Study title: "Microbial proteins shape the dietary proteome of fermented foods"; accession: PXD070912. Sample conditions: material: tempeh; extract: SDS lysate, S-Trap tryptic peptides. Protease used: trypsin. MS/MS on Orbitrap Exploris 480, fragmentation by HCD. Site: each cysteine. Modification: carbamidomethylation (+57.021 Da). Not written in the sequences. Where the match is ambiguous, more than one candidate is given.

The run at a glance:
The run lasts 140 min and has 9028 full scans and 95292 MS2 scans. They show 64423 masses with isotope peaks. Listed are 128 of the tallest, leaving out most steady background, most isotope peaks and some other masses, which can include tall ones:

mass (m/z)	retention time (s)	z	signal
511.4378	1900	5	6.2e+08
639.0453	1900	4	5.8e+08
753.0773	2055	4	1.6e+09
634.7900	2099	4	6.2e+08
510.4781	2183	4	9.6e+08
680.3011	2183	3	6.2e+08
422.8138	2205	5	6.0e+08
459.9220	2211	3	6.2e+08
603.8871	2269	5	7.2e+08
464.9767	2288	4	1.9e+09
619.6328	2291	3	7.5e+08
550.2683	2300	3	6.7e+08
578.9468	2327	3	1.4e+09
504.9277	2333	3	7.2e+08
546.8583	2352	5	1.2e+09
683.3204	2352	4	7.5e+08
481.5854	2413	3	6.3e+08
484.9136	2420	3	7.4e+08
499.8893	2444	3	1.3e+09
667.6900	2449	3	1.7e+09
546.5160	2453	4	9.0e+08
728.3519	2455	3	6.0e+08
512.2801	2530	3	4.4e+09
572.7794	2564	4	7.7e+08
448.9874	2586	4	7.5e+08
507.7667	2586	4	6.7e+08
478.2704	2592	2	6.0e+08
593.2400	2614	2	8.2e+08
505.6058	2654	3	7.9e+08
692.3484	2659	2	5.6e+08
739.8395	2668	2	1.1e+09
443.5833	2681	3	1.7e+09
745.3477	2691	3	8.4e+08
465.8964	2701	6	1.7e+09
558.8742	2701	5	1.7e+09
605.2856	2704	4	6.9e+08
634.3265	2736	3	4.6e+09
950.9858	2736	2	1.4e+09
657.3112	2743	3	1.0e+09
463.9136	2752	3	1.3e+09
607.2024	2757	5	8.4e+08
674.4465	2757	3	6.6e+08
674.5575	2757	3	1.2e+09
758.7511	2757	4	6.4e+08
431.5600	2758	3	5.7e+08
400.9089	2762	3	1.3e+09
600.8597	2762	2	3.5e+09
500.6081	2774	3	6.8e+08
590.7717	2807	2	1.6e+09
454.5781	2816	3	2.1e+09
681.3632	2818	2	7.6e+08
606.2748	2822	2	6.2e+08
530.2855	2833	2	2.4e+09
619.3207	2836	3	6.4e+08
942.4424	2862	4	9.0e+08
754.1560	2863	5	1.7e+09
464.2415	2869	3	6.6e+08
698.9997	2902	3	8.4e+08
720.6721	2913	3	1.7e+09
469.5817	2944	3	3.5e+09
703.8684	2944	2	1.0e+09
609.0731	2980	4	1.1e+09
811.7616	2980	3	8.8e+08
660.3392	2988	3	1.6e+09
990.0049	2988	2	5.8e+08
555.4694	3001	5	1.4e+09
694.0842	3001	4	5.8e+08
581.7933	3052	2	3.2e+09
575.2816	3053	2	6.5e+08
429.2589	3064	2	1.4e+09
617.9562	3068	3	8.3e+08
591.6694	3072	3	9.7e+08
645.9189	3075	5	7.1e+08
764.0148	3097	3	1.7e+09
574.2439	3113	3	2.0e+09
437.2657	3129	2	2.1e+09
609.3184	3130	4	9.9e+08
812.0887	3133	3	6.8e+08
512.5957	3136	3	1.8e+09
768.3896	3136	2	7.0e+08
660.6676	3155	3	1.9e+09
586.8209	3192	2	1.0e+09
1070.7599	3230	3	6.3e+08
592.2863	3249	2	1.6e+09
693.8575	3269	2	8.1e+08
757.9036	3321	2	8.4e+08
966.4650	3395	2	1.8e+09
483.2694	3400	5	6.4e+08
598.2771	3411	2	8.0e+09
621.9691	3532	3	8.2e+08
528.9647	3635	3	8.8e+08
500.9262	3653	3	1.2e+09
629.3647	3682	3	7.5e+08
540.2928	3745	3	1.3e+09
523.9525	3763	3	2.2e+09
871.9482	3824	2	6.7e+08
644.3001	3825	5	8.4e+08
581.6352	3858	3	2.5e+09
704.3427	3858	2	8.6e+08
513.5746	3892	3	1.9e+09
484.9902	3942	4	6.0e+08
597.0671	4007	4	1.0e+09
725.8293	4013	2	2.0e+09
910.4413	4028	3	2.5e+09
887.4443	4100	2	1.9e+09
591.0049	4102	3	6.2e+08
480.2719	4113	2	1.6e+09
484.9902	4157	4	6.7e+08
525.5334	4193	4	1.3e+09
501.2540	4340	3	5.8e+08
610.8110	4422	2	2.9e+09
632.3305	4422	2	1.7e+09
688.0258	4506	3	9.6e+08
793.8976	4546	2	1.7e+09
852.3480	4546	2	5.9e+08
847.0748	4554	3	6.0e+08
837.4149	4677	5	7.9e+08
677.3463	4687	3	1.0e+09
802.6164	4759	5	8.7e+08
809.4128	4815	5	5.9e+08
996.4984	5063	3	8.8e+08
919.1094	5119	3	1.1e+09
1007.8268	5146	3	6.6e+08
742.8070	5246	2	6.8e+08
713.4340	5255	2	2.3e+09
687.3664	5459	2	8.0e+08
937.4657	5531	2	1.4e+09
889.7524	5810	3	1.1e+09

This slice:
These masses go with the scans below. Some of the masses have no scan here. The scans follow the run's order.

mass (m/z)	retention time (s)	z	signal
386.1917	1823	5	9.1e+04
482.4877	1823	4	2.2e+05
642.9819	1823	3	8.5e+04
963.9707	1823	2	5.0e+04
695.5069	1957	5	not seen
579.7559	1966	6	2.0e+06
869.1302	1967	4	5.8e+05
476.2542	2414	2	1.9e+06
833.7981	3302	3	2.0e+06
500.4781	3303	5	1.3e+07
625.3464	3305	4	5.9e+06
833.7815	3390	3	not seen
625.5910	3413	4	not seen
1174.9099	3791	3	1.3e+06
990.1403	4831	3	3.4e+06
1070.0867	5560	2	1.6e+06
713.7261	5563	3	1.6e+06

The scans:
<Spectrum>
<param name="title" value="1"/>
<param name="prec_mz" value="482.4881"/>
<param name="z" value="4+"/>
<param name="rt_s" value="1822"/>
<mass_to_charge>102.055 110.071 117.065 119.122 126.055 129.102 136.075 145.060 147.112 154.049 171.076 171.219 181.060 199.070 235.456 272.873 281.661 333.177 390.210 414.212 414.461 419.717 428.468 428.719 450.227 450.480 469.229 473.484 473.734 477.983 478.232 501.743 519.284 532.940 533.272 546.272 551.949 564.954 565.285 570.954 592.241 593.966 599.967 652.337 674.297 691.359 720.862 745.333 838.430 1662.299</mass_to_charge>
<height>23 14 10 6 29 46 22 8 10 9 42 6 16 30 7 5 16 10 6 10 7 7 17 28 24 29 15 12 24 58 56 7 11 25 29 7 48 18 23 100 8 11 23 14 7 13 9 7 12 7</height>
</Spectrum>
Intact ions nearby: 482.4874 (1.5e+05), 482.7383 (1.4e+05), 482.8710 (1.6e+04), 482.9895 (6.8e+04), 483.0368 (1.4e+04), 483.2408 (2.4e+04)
Hits:
- ESGGGVHHEAKFETKGEK (prob. 99%)
Peak identities: a1 at 102.055; imm H at 110.071; internal-SG-CO at 117.065; y1-H2O at 129.102; internal-SG at 145.060; y1 at 147.112; b2-H2O at 199.070; y5²⁺ at 281.661; y3 at 333.177; y15⁴⁺ at 414.212; y15⁴⁺ isotope at 414.461; y7²⁺ at 419.717; y16⁴⁺ at 428.468; y16⁴⁺ isotope at 428.719; y17⁴⁺ at 450.227; y17⁴⁺ isotope at 450.480; parent-H2O⁴⁺ at 477.983; parent-NH3⁴⁺ at 478.232; y9²⁺ at 519.284; y14³⁺ at 532.940; y14³⁺ isotope at 533.272; y15³⁺ at 551.949; y16³⁺ at 570.954; y17³⁺ at 599.967; y11²⁺ at 652.337; b13-H2O²⁺ at 674.297; y6 at 691.359; y12²⁺ at 720.862; y7 at 838.430

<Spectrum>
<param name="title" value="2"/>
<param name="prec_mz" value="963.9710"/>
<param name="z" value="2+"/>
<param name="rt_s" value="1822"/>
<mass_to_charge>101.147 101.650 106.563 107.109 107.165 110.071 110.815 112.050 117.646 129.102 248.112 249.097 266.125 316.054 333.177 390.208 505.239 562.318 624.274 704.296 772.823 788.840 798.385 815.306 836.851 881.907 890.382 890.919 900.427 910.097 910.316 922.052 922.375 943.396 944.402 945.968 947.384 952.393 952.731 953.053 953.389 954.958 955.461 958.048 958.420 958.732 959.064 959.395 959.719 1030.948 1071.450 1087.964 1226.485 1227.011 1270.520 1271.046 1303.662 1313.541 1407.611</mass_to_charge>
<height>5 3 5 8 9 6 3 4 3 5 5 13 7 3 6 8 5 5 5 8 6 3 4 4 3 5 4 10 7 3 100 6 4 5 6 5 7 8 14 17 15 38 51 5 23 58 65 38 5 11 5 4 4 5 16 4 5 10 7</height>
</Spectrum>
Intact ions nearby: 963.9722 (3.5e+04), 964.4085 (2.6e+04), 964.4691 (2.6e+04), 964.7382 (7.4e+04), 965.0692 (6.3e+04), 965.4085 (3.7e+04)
Hits:
- ESGGGVHHEAKFETKGEK (prob. 90%)
Peak identities: imm H at 110.071; y1-H2O at 129.102; y3 at 333.177; y5 at 562.318; b7 at 624.274; b17-H2O²⁺ at 881.907; b9 at 890.382; b17²⁺ at 890.919; b10-H2O at 943.396; parent-H2O²⁺ at 954.958; parent-NH3²⁺ at 955.461; y11 at 1303.662

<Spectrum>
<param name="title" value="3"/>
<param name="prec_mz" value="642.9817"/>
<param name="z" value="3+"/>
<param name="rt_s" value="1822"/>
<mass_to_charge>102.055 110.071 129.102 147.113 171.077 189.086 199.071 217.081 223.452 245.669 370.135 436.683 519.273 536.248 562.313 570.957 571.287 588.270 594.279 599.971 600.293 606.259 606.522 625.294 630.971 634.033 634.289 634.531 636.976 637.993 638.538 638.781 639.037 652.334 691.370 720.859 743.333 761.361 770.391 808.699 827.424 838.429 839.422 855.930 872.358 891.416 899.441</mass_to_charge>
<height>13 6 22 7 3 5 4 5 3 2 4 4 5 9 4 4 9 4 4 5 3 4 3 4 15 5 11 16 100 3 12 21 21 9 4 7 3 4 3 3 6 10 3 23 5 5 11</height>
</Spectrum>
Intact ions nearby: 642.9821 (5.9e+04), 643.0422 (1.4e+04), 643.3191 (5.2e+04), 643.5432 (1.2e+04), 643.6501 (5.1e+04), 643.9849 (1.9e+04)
Same neutral mass as scan 1, at another charge and at about the same time. Recurring here: scan 1's y1, y6, y7, y11²⁺, y12²⁺ and y16³⁺.
Hits:
- ESGGGVHHEAKFETKGEK (prob. 99%)
Peak identities: a1 at 102.055; imm H at 110.071; y1-H2O at 129.102; y1 at 147.113; a2 at 189.086; b2-H2O at 199.071; b2 at 217.081; b5-H2O at 370.135; b9-H2O²⁺ at 436.683; b11-H2O²⁺ at 536.248; y5 at 562.313; y16³⁺ at 570.957; b7-H2O at 606.259; parent-H2O³⁺ at 636.976; y11²⁺ at 652.334; y6 at 691.370; y12²⁺ at 720.859; b8-H2O at 743.333; y13²⁺ at 770.391; y15²⁺ at 827.424; y7 at 838.429; y16²⁺ at 855.930; b9-H2O at 872.358; y17²⁺ at 899.441

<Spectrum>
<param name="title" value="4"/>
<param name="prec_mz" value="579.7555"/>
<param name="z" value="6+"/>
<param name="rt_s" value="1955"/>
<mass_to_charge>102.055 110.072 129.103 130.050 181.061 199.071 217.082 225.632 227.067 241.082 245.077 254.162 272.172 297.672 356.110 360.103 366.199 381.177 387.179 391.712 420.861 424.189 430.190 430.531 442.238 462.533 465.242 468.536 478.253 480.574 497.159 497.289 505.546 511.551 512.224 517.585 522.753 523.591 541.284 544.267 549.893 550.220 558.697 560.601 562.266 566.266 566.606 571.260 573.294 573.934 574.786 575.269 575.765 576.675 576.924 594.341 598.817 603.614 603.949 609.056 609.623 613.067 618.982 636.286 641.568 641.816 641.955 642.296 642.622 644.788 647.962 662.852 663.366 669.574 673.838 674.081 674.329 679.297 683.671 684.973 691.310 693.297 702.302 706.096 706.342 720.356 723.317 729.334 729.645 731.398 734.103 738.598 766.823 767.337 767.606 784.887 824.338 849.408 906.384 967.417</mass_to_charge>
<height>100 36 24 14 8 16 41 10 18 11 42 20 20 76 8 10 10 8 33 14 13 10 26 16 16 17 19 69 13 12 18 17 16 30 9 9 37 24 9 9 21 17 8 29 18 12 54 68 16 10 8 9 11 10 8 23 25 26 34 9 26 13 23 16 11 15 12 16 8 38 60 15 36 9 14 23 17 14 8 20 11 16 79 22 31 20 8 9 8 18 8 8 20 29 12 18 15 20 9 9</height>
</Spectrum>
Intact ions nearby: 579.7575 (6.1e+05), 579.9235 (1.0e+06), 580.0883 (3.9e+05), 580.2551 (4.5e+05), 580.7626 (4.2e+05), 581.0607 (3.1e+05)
Hits:
- RPSHGKHEDDEDEDEEEDQPRPDHPPQRP (prob. 99%)
Peak identities: imm E at 102.055; imm H at 110.072; internal-ED-CO at 217.082; internal-ED-H2O at 227.067; internal-ED at 245.077; b2 at 254.162; y2 at 272.172; y5²⁺ at 297.672; internal-EDD at 360.103; y6²⁺ at 366.199; b10³⁺ at 387.179; b7-H2O²⁺ at 391.712; b11³⁺ at 430.190; y11³⁺ at 442.238; b8²⁺ at 465.242; b12³⁺ at 468.536; b4 at 478.253; y12³⁺ at 480.574; y4 at 497.289; b13³⁺ at 511.551; b9²⁺ at 522.753; y13³⁺ at 523.591; y9-H2O²⁺ at 541.284; b14³⁺ at 549.893; y14³⁺ at 566.606; b10-H2O²⁺ at 571.260; parent-NH3⁶⁺ at 576.924; y5 at 594.341; y10²⁺ at 598.817; y15³⁺ at 609.623; b11-NH3²⁺ at 636.286; b11²⁺ at 644.788; y16³⁺ at 647.962; y11²⁺ at 662.852; b6 at 663.366; b12-H2O²⁺ at 693.297; b12²⁺ at 702.302; y12²⁺ at 720.356; y6 at 731.398; b13²⁺ at 766.823; y13²⁺ at 784.887; b14²⁺ at 824.338; y14²⁺ at 849.408

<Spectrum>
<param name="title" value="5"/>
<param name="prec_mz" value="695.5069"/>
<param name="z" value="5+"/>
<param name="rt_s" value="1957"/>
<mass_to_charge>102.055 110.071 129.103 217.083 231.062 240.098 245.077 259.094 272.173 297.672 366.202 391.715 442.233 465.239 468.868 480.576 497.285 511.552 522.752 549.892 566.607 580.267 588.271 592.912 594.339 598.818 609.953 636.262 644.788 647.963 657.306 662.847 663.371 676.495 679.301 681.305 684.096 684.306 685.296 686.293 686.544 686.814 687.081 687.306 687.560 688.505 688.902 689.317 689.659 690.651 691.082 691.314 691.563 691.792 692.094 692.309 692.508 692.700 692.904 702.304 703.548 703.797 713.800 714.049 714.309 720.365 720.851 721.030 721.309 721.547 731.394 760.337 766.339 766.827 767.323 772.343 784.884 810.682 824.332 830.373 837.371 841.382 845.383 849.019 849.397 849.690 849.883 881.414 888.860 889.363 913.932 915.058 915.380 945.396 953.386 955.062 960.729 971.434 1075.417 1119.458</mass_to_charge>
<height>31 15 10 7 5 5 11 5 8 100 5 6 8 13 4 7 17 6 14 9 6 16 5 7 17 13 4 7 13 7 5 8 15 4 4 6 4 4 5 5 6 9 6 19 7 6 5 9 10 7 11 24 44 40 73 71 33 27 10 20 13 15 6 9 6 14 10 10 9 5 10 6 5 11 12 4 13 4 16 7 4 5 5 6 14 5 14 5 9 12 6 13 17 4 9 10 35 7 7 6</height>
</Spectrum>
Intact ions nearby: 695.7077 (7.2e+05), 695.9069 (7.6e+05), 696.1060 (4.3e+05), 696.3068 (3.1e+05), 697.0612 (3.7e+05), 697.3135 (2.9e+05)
Same neutral mass as scan 4, at another charge and at about the same time. The peaks in common include scan 4's y11²⁺, y11³⁺, y12²⁺, y12³⁺, y13²⁺, y14²⁺, y14³⁺ and y16³⁺.
Hits:
- RPSHGKHEDDEDEDEEEDQPRPDHPPQRP (prob. 99%)
Peak identities: imm E at 102.055; imm H at 110.071; internal-ED-CO at 217.083; internal-DD at 231.062; internal-ED at 245.077; internal-EE at 259.094; y2 at 272.173; y5²⁺ at 297.672; y6²⁺ at 366.202; b7-H2O²⁺ at 391.715; y11³⁺ at 442.233; b8²⁺ at 465.239; y12³⁺ at 480.576; y4 at 497.285; b13³⁺ at 511.552; b9²⁺ at 522.752; b14³⁺ at 549.892; y14³⁺ at 566.607; b10²⁺ at 580.267; b15³⁺ at 592.912; y5 at 594.339; y10²⁺ at 598.818; b11²⁺ at 644.788; y16³⁺ at 647.963; y11²⁺ at 662.847; b6 at 663.371; parent-NH3⁵⁺ at 692.094; b12²⁺ at 702.304; y12²⁺ at 720.365; y6 at 731.394; b13²⁺ at 766.827; b13²⁺ isotope at 767.323; y19³⁺ at 772.343; y13²⁺ at 784.884; y20³⁺ at 810.682; b14²⁺ at 824.332; y21³⁺ at 849.019; y14²⁺ at 849.397; b15²⁺ at 888.860; b15²⁺ isotope at 889.363; y15²⁺ at 913.932; b23³⁺ at 915.058; b16²⁺ at 953.386; b24³⁺ at 960.729; y16²⁺ at 971.434; b18²⁺ at 1075.417

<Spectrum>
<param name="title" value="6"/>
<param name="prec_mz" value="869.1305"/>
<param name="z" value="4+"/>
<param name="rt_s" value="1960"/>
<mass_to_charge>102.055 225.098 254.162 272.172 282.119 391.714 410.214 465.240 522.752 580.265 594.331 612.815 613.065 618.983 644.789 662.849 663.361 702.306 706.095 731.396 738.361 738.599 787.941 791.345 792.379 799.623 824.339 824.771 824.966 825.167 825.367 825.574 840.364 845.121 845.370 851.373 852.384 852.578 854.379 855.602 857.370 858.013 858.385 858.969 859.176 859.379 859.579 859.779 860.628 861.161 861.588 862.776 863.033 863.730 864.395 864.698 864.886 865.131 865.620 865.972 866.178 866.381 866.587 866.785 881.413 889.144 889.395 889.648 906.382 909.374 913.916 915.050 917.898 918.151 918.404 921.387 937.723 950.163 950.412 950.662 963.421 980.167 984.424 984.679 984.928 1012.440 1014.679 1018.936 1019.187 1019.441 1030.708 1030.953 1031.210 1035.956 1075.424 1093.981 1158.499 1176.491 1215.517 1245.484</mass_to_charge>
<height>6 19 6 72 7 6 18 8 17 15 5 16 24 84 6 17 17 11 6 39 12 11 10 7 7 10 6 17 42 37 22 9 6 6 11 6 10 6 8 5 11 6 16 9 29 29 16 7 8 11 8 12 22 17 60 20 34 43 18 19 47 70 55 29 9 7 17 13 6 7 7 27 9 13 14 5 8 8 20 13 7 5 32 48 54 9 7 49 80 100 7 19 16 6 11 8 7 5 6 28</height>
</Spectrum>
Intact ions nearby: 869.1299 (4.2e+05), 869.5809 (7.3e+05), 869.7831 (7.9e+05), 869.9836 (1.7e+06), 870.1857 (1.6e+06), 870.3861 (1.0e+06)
Same neutral mass as scan 4, in a different charge state and at about the same time. Recurring here: scan 4's b9²⁺, b11²⁺, b12²⁺, b14²⁺, y2, y5, y6 and y11²⁺.
Hits:
- RPSHGKHEDDEDEDEEEDQPRPDHPPQRP (prob. 90%)
Peak identities: imm E at 102.055; b2 at 254.162; y2 at 272.172; b7-H2O²⁺ at 391.714; b8²⁺ at 465.240; b9²⁺ at 522.752; b10²⁺ at 580.265; y5 at 594.331; b11²⁺ at 644.789; y11²⁺ at 662.849; b6 at 663.361; b12²⁺ at 702.306; y6 at 731.396; b14²⁺ at 824.339; parent-NH3⁴⁺ at 864.886; parent-NH3⁴⁺ isotope at 865.131; y15²⁺ at 913.916; b23³⁺ at 915.050; y23³⁺ at 937.723; y17²⁺ at 1035.956; b18²⁺ at 1075.424; y20²⁺ at 1215.517

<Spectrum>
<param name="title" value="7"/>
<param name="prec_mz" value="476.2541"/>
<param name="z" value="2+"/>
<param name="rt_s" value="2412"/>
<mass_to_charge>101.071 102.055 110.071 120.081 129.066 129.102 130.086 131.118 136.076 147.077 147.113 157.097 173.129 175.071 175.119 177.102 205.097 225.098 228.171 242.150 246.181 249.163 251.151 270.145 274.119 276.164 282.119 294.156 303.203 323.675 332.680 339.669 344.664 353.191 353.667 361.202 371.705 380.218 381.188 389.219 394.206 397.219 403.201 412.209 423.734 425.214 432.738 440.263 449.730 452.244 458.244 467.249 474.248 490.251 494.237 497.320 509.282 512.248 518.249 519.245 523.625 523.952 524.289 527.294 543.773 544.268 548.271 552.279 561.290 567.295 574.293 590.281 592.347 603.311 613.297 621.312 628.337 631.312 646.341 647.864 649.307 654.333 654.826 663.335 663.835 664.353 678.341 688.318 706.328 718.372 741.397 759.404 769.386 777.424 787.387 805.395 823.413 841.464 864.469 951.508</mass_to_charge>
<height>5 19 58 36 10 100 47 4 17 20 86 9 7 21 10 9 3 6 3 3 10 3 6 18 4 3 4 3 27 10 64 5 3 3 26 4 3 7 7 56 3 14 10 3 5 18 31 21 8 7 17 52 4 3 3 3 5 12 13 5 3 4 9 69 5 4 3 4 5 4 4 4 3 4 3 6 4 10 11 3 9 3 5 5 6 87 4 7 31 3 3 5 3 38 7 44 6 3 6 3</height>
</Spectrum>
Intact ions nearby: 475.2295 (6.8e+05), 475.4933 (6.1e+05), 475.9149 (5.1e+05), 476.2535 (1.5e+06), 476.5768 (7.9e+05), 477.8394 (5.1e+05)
Hits:
- SSLHSHGVK (prob. 99%)
Peak identities: imm H at 110.071; y1-H2O at 129.102; y1-NH3 at 130.086; a2 at 147.077; y1 at 147.113; internal-GV at 157.097; b2 at 175.071; internal-HS at 225.098; y2-H2O at 228.171; y2 at 246.181; internal-LH at 251.151; b3-H2O at 270.145; internal-SHG at 282.119; internal-HGV at 294.156; y3 at 303.203; y6-H2O²⁺ at 323.675; y6²⁺ at 332.680; b7-H2O²⁺ at 344.664; b7²⁺ at 353.667; y7-H2O²⁺ at 380.218; internal-SHGV at 381.188; y7²⁺ at 389.219; a4 at 397.219; b8²⁺ at 403.201; y8-H2O²⁺ at 423.734; b4 at 425.214; y8²⁺ at 432.738; y4 at 440.263; parent-H2O²⁺ at 467.249; b5-H2O at 494.237; y5-H2O at 509.282; b5 at 512.248; y5 at 527.294; a6 at 621.312; y6-H2O at 646.341; b6 at 649.307; y6 at 664.353; b7-H2O at 688.318; b7 at 706.328; b8-H2O at 787.387; b8 at 805.395; y8 at 864.469

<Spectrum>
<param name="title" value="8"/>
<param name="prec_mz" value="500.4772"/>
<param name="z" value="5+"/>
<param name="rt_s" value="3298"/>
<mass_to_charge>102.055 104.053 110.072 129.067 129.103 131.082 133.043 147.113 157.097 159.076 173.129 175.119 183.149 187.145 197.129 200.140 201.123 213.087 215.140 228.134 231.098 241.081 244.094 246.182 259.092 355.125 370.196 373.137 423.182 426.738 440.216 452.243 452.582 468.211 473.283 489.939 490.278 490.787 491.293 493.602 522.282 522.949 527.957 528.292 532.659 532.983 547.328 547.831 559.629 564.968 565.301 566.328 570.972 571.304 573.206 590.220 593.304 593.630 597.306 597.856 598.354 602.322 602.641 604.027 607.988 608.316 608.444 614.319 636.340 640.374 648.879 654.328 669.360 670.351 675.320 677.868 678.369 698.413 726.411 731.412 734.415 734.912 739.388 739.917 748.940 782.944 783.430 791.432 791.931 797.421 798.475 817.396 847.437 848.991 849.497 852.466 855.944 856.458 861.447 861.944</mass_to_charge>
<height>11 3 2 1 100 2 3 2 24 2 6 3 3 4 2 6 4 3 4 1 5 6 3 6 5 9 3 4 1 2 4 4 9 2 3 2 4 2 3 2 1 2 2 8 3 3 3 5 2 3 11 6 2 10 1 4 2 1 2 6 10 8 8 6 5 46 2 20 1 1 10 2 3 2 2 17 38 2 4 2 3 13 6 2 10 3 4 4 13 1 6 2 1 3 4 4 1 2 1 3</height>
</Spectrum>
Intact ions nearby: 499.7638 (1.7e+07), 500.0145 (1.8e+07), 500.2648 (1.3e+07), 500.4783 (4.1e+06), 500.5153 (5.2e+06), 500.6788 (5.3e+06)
Hits:
- ASMENGVLTVTVPKEEVKKPDVK (prob. 90%)
Peak identities: imm E at 102.055; imm M at 104.053; y1-H2O at 129.103; a2 at 131.082; y1 at 147.113; b2 at 159.076; y2 at 246.182; y14³⁺ at 532.659; y15³⁺ at 566.328; b6-NH3 at 573.206; b6 at 590.220; y16³⁺ at 604.027; y11-NH3²⁺ at 640.374; y11²⁺ at 648.879; y12²⁺ at 698.413; y13²⁺ at 748.940; y14²⁺ at 798.475; y15²⁺ at 848.991; y15²⁺ isotope at 849.497

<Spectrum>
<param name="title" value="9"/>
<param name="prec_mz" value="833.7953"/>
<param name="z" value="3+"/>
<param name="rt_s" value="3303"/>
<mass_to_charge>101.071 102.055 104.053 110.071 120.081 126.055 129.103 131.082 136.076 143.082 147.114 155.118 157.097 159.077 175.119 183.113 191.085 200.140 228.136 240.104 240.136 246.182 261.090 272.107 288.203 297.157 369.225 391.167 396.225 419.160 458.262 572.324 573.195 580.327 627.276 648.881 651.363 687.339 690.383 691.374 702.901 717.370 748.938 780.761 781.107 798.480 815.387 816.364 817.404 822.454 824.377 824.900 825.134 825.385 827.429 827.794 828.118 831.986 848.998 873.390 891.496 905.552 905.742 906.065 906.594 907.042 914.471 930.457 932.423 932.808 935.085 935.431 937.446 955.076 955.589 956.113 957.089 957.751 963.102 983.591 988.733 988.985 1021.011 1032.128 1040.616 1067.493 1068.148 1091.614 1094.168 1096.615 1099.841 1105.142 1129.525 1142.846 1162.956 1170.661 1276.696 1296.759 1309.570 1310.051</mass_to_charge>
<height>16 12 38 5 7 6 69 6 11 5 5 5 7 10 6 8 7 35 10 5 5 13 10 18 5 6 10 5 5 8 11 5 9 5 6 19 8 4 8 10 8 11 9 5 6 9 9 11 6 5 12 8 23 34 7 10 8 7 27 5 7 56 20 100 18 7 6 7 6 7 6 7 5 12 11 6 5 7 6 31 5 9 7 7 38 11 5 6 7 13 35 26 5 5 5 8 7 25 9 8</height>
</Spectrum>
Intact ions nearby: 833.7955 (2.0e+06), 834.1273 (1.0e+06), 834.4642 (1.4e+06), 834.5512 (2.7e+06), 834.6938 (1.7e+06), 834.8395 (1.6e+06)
Hits:
- ASMENGVLTVTVPKEEVKKPDVK as its M+1 isotope (prob. 99%)
Peak identities: imm E at 102.055; imm M at 104.053; y1-H2O at 129.103; a2 at 131.082; y1 at 147.114; b2 at 159.077; y2 at 246.182; b3-H2O at 272.107; a4 at 391.167; b4 at 419.160; y4 at 458.262; b6-NH3 at 573.195; y11²⁺ at 648.881; y13²⁺ at 748.938; y14²⁺ at 798.480; parent-NH3³⁺ at 827.794; y15²⁺ at 848.998; y16²⁺ at 905.552; y17²⁺ at 955.076; y18²⁺ at 983.591; y19²⁺ at 1040.616; y20-NH3²⁺ at 1096.615; y20²⁺ at 1105.142; y21²⁺ at 1170.661; y11 at 1296.759

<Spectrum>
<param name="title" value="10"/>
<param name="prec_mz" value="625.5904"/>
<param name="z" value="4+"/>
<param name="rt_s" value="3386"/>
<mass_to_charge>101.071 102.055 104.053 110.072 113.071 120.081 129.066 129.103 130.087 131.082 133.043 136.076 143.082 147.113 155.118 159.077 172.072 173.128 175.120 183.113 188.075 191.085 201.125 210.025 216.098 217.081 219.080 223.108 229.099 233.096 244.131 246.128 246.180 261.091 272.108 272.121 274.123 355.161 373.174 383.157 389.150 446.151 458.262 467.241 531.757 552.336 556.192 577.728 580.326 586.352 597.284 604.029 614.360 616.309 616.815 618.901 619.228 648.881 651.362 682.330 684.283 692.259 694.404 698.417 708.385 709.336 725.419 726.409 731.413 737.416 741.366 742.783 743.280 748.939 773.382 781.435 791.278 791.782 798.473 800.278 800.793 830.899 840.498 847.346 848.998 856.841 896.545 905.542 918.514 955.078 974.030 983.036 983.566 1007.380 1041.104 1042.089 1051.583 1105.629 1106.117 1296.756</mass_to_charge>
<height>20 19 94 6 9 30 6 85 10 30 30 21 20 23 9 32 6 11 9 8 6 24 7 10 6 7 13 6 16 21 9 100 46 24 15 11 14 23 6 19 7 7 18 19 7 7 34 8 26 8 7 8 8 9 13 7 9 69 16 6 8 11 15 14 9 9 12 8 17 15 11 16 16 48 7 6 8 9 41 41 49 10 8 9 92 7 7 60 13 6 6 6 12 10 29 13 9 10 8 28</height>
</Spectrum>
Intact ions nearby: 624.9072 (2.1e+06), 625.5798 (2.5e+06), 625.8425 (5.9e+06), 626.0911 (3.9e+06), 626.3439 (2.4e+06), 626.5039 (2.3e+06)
Compared with scan 8, this peptide measures about 0.98 Da heavier. The peaks in common include that scan's y1, y2, y11²⁺, y12²⁺, y13²⁺, y14²⁺, y15²⁺ and y16³⁺.
Hits:
- ASMEN[Deamidated]GVLTVTVPKEEVKKPDVK (prob. 95%)
Peak identities: imm E at 102.055; imm M at 104.053; y1-H2O at 129.103; y1-NH3 at 130.087; a2 at 131.082; y1 at 147.113; b2 at 159.077; y2 at 246.180; b3-H2O at 272.108; y4 at 458.262; y5 at 586.352; y16³⁺ at 604.029; y11²⁺ at 648.881; y19³⁺ at 694.404; y12²⁺ at 698.417; y20³⁺ at 737.416; y13²⁺ at 748.939; y14²⁺ at 798.473; y15²⁺ at 848.998; y16²⁺ at 905.542; y17²⁺ at 955.078; y19²⁺ at 1041.104; y20²⁺ at 1105.629; y11 at 1296.756

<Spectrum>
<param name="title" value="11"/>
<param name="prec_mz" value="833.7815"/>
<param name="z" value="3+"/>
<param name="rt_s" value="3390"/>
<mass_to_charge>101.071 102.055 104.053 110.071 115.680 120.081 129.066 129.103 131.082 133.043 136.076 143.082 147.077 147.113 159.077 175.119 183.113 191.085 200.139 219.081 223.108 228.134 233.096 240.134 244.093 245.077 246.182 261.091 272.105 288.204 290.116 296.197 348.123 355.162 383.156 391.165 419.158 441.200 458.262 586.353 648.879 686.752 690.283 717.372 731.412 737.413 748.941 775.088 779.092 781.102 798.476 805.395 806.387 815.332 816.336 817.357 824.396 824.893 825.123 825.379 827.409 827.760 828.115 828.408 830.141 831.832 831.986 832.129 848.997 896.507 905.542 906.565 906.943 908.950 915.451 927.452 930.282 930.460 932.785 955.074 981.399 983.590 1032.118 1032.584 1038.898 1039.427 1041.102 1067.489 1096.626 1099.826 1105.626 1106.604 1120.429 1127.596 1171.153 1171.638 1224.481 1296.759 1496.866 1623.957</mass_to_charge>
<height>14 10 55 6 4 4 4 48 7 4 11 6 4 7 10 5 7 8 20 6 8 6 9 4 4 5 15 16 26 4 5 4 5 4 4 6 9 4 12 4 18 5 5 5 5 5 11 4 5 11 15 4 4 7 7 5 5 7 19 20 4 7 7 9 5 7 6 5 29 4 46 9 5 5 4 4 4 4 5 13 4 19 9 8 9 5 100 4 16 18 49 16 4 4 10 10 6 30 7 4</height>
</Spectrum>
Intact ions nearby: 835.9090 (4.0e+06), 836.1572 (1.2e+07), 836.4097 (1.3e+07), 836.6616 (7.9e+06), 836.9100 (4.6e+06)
Same neutral mass as scan 10, at another charge and at about the same time. Shared peaks include that scan's y13²⁺, y14²⁺, y15²⁺, y16²⁺, y17²⁺, y19²⁺, y20²⁺ and y20³⁺.
Hits:
- ASMEN[Deamidated]GVLTVTVPKEEVKKPDVK (prob. 99%)
Peak identities: imm E at 102.055; imm M at 104.053; y1-H2O at 129.103; a2 at 131.082; y1 at 147.113; b2 at 159.077; internal-SM-CO at 191.085; internal-SM at 219.081; internal-ME-CO at 233.096; internal-EN[Deamidated] at 245.077; y2 at 246.182; internal-ME at 261.091; b3-H2O at 272.105; b3 at 290.116; internal-SME at 348.123; a4 at 391.165; b4 at 419.158; y4 at 458.262; y5 at 586.353; y11²⁺ at 648.879; b7 at 690.283; y20³⁺ at 737.413; y13²⁺ at 748.941; y21³⁺ at 781.102; y14²⁺ at 798.476; parent-NH3³⁺ at 828.115; y15²⁺ at 848.997; y16²⁺ at 905.542; y17²⁺ at 955.074; y18²⁺ at 983.590; y19-NH3²⁺ at 1032.584; y19²⁺ at 1041.102; y20-H2O²⁺ at 1096.626; y20²⁺ at 1105.626; b21²⁺ at 1127.596; y21²⁺ at 1171.153; y11 at 1296.759; y13 at 1496.866

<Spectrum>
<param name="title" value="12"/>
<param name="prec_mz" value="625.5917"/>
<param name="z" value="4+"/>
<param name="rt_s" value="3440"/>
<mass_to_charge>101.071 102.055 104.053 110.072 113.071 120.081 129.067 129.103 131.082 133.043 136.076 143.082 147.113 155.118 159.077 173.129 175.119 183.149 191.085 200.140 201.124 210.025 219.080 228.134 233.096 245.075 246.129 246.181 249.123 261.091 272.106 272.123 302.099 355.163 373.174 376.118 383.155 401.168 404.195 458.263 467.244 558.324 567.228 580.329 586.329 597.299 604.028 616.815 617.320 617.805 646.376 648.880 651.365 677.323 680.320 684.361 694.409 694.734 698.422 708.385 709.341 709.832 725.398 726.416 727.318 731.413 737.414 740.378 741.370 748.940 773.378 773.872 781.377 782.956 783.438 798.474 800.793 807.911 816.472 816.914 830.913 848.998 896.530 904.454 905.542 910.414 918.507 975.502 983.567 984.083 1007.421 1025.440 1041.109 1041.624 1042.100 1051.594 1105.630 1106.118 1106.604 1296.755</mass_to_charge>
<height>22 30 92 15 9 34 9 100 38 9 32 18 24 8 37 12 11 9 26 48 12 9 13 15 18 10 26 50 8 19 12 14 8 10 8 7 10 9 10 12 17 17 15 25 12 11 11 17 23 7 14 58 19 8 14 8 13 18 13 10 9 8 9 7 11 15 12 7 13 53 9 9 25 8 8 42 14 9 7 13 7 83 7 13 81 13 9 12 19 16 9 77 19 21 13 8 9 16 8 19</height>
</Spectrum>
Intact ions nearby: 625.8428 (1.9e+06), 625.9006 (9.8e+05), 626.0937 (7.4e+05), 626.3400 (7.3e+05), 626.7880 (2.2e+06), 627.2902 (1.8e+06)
Same precursor as scan 10. The peaks in common include scan 10's y14²⁺, y15²⁺, y16²⁺, y16³⁺, y19²⁺, y19³⁺, y20²⁺ and y20³⁺.
Hits:
- ASMEN[Deamidated]GVLTVTVPKEEVKKPDVK (prob. 90%)
Peak identities: imm E at 102.055; imm M at 104.053; y1-H2O at 129.103; a2 at 131.082; y1 at 147.113; b2 at 159.077; y2 at 246.181; b3-H2O at 272.106; internal-N[Deamidated]GV at 272.123; internal-EN[Deamidated]G at 302.099; internal-MEN[Deamidated] at 376.118; internal-EN[Deamidated]GV at 401.168; y4 at 458.263; y16³⁺ at 604.028; y11²⁺ at 648.880; y19³⁺ at 694.409; y12²⁺ at 698.422; y20³⁺ at 737.414; y13²⁺ at 748.940; y14²⁺ at 798.474; y15²⁺ at 848.998; y16-H2O²⁺ at 896.530; y16²⁺ at 905.542; y19²⁺ at 1041.109; y20²⁺ at 1105.630; y11 at 1296.755

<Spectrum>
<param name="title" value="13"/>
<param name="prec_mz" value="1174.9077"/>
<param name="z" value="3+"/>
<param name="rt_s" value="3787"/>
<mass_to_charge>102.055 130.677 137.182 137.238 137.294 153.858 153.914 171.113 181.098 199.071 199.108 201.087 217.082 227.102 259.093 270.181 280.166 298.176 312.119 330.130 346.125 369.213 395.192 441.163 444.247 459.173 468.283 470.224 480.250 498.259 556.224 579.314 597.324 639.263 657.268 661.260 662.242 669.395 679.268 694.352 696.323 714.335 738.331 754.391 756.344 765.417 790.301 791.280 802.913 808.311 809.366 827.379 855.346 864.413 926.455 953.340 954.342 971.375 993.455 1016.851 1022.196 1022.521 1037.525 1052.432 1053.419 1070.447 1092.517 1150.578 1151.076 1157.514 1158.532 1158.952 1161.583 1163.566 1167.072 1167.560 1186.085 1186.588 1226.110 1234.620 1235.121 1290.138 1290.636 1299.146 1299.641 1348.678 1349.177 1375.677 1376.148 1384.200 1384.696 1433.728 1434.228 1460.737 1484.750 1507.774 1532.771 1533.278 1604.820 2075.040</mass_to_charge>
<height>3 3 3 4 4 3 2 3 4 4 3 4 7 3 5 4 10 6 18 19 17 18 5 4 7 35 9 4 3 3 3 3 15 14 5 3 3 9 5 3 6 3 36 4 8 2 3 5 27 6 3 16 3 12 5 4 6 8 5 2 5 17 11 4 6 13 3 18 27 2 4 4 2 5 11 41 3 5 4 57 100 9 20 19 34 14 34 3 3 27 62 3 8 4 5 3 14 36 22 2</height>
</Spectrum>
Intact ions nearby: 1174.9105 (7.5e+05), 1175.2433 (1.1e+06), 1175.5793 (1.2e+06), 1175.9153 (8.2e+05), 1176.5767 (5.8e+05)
Hits:
- [Acetyl]-ASEEPTVAVEPAPEPATAEPPPEEKEEPKPEAK (prob. 99%)
Peak identities: imm E at 102.055; b2 at 201.087; internal-VAV at 270.181; internal-PTV-H2O at 280.166; internal-PTV at 298.176; b3-H2O at 312.119; b3 at 330.130; internal-SEE at 346.125; internal-PTVA at 369.213; internal-EPAP at 395.192; b4-H2O at 441.163; y4 at 444.247; b4 at 459.173; internal-PTVAV at 468.283; internal-PATAE at 470.224; b5 at 556.224; internal-PTVAVE at 597.324; b6-H2O at 639.263; b6 at 657.268; y6 at 669.395; b7-H2O at 738.331; y13²⁺ at 754.391; b7 at 756.344; y14²⁺ at 802.913; b8-H2O at 809.366; b8 at 827.379; b9 at 926.455; y19²⁺ at 1037.525; y21²⁺ at 1150.578; y21²⁺ isotope at 1151.076; y22²⁺ at 1186.085; y22²⁺ isotope at 1186.588; y23-NH3²⁺ at 1226.110; y23²⁺ at 1234.620; y23²⁺ isotope at 1235.121; y24-H2O²⁺ at 1290.138; y24-NH3²⁺ at 1290.636; y24²⁺ at 1299.146; y24²⁺ isotope at 1299.641; y25²⁺ at 1348.678; y25²⁺ isotope at 1349.177; y26-NH3²⁺ at 1375.677; y26²⁺ at 1384.200; y26²⁺ isotope at 1384.696; y27²⁺ at 1433.728; y27²⁺ isotope at 1434.228; y13 at 1507.774; y29²⁺ at 1532.771; y29²⁺ isotope at 1533.278; y14 at 1604.820

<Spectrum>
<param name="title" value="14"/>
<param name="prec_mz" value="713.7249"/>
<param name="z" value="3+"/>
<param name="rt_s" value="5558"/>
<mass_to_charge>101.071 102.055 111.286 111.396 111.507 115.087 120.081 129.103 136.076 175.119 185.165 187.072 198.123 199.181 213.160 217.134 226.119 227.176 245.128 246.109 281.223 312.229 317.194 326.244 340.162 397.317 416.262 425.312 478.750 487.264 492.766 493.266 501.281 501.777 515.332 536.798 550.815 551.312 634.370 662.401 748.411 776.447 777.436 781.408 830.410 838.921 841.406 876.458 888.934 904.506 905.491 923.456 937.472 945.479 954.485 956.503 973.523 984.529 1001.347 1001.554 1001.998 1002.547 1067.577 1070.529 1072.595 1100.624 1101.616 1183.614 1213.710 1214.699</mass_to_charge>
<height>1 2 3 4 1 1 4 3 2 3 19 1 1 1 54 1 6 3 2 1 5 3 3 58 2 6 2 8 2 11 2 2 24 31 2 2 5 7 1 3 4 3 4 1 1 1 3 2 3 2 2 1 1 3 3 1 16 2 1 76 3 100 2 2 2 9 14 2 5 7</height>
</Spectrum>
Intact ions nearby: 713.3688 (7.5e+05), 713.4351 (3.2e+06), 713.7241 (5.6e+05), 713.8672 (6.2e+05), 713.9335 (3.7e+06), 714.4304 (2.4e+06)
Hits:
- GELQEGQVLIVPQNFAVAAR (prob. 90%)
Peak identities: imm Q at 101.071; imm E at 102.055; imm F at 120.081; y1 at 175.119; b2 at 187.072; y3 at 317.194; y4 at 416.262; y9-NH3²⁺ at 478.750; y9²⁺ at 487.264; y10²⁺ at 536.798; y6 at 634.370; y7 at 748.411; b8 at 841.406; b9-NH3 at 937.472; b9 at 954.485; y9-NH3 at 956.503; y9 at 973.523; b10 at 1067.577; y10 at 1072.595

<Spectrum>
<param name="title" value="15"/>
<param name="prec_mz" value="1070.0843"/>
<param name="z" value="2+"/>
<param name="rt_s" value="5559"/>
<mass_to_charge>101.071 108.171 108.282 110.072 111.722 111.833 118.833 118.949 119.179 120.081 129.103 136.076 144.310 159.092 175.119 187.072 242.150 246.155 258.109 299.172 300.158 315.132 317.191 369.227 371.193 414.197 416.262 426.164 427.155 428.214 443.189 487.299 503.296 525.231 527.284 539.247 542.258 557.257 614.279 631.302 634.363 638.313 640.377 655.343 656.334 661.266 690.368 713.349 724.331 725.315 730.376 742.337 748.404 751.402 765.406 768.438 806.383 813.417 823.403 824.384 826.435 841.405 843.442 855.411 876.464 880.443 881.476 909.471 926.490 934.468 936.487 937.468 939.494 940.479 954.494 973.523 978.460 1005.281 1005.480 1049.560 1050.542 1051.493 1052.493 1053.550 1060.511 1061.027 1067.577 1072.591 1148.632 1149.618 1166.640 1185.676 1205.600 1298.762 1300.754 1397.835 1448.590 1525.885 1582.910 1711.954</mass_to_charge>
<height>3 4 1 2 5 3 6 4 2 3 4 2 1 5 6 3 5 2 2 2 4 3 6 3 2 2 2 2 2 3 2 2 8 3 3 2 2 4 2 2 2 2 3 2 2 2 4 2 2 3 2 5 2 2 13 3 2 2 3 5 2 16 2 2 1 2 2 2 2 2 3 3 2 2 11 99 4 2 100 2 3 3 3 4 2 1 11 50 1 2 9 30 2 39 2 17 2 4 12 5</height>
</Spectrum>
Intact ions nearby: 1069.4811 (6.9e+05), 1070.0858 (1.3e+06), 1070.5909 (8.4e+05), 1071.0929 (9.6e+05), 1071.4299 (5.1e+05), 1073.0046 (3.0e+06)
Same neutral mass as scan 14, at another charge and at about the same time. Shared peaks include scan 14's b10, y1, y3, y4, y6, y7, y9 and y10.
Hits:
- GELQEGQVLIVPQNFAVAAR (prob. 99%)
Peak identities: imm Q at 101.071; imm F at 120.081; y1 at 175.119; b2 at 187.072; internal-LQ at 242.150; y2 at 246.155; internal-QE at 258.109; b3 at 300.158; internal-QEG at 315.132; y3 at 317.191; internal-ELQ at 371.193; internal-EGQV at 414.197; y4 at 416.262; b4 at 428.214; internal-QEGQ at 443.189; y5 at 487.299; b5-H2O at 539.247; b5 at 557.257; b6 at 614.279; y6 at 634.363; b7-H2O at 724.331; b7-NH3 at 725.315; b7 at 742.337; y7 at 748.404; b8-H2O at 823.403; b8-NH3 at 824.384; b8 at 841.405; y8 at 876.464; a9 at 926.490; b9-H2O at 936.487; b9-NH3 at 937.468; b9 at 954.494; y9 at 973.523; b10-H2O at 1049.560; b10-NH3 at 1050.542; b10 at 1067.577; y10 at 1072.591; b11-H2O at 1148.632; b11-NH3 at 1149.618; b11 at 1166.640; y11 at 1185.676; y12 at 1298.762; y13 at 1397.835; y14 at 1525.885; y15 at 1582.910; y16 at 1711.954

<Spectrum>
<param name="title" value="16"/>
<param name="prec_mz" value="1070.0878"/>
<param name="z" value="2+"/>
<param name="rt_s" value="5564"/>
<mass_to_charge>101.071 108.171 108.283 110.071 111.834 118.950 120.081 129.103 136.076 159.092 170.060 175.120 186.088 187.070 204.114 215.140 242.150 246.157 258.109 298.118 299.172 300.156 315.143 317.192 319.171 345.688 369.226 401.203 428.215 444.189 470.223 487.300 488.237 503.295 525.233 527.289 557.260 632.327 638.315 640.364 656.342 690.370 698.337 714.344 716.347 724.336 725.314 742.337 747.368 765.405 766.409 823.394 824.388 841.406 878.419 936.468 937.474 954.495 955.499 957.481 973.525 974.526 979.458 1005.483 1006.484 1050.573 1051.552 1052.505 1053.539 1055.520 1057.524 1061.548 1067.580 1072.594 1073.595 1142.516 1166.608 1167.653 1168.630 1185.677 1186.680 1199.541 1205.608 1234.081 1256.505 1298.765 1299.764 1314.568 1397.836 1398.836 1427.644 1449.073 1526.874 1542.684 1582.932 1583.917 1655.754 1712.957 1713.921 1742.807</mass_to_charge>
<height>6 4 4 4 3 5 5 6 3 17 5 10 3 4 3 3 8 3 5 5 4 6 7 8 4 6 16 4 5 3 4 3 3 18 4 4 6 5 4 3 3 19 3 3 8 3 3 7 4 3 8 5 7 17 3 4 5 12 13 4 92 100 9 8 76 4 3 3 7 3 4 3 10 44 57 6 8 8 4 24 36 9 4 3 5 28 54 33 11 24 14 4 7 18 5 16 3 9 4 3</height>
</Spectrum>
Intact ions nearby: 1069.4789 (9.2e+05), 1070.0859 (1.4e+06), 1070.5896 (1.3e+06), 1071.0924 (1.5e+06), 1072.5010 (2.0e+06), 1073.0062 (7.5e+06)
Same precursor as scan 15 and at about the same time. Recurring here: that scan's y3, y5, y9, y10, y11, y12, y13 and y15.
Hits:
- GELQEGQVLIVPQNFAVAAR (prob. 99%)
Peak identities: imm Q at 101.071; imm F at 120.081; y1 at 175.120; b2 at 187.070; internal-AVA at 242.150; y2 at 246.157; b3 at 300.156; y3 at 317.192; b4 at 428.215; y5 at 487.300; b5 at 557.260; a7 at 714.344; b7-H2O at 724.336; b7-NH3 at 725.314; b7 at 742.337; b8-H2O at 823.394; b8-NH3 at 824.388; b8 at 841.406; b9-H2O at 936.468; b9-NH3 at 937.474; b9 at 954.495; b9 isotope at 955.499; y9 at 973.525; y9 isotope at 974.526; b10 at 1067.580; y10 at 1072.594; y10 isotope at 1073.595; y11 at 1185.677; y12 at 1298.765; y13 at 1397.836; y15 at 1582.932

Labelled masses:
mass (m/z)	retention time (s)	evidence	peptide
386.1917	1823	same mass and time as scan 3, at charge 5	ESGGGVHHEAKFETKGEK
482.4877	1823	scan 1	ESGGGVHHEAKFETKGEK
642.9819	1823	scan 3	ESGGGVHHEAKFETKGEK
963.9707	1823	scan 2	ESGGGVHHEAKFETKGEK
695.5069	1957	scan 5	RPSHGKHEDDEDEDEEEDQPRPDHPPQRP
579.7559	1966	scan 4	RPSHGKHEDDEDEDEEEDQPRPDHPPQRP
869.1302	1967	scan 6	RPSHGKHEDDEDEDEEEDQPRPDHPPQRP
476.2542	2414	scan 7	SSLHSHGVK
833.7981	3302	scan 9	ASMENGVLTVTVPKEEVKKPDVK as its M+1 isotope
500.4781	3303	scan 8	ASMENGVLTVTVPKEEVKKPDVK
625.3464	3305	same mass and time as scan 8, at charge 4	ASMENGVLTVTVPKEEVKKPDVK
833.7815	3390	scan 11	ASMEN[Deamidated]GVLTVTVPKEEVKKPDVK
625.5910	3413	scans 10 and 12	ASMEN[Deamidated]GVLTVTVPKEEVKKPDVK
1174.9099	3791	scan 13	[Acetyl]-ASEEPTVAVEPAPEPATAEPPPEEKEEPKPEAK
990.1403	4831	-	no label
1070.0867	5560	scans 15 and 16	GELQEGQVLIVPQNFAVAAR
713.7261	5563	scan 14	GELQEGQVLIVPQNFAVAAR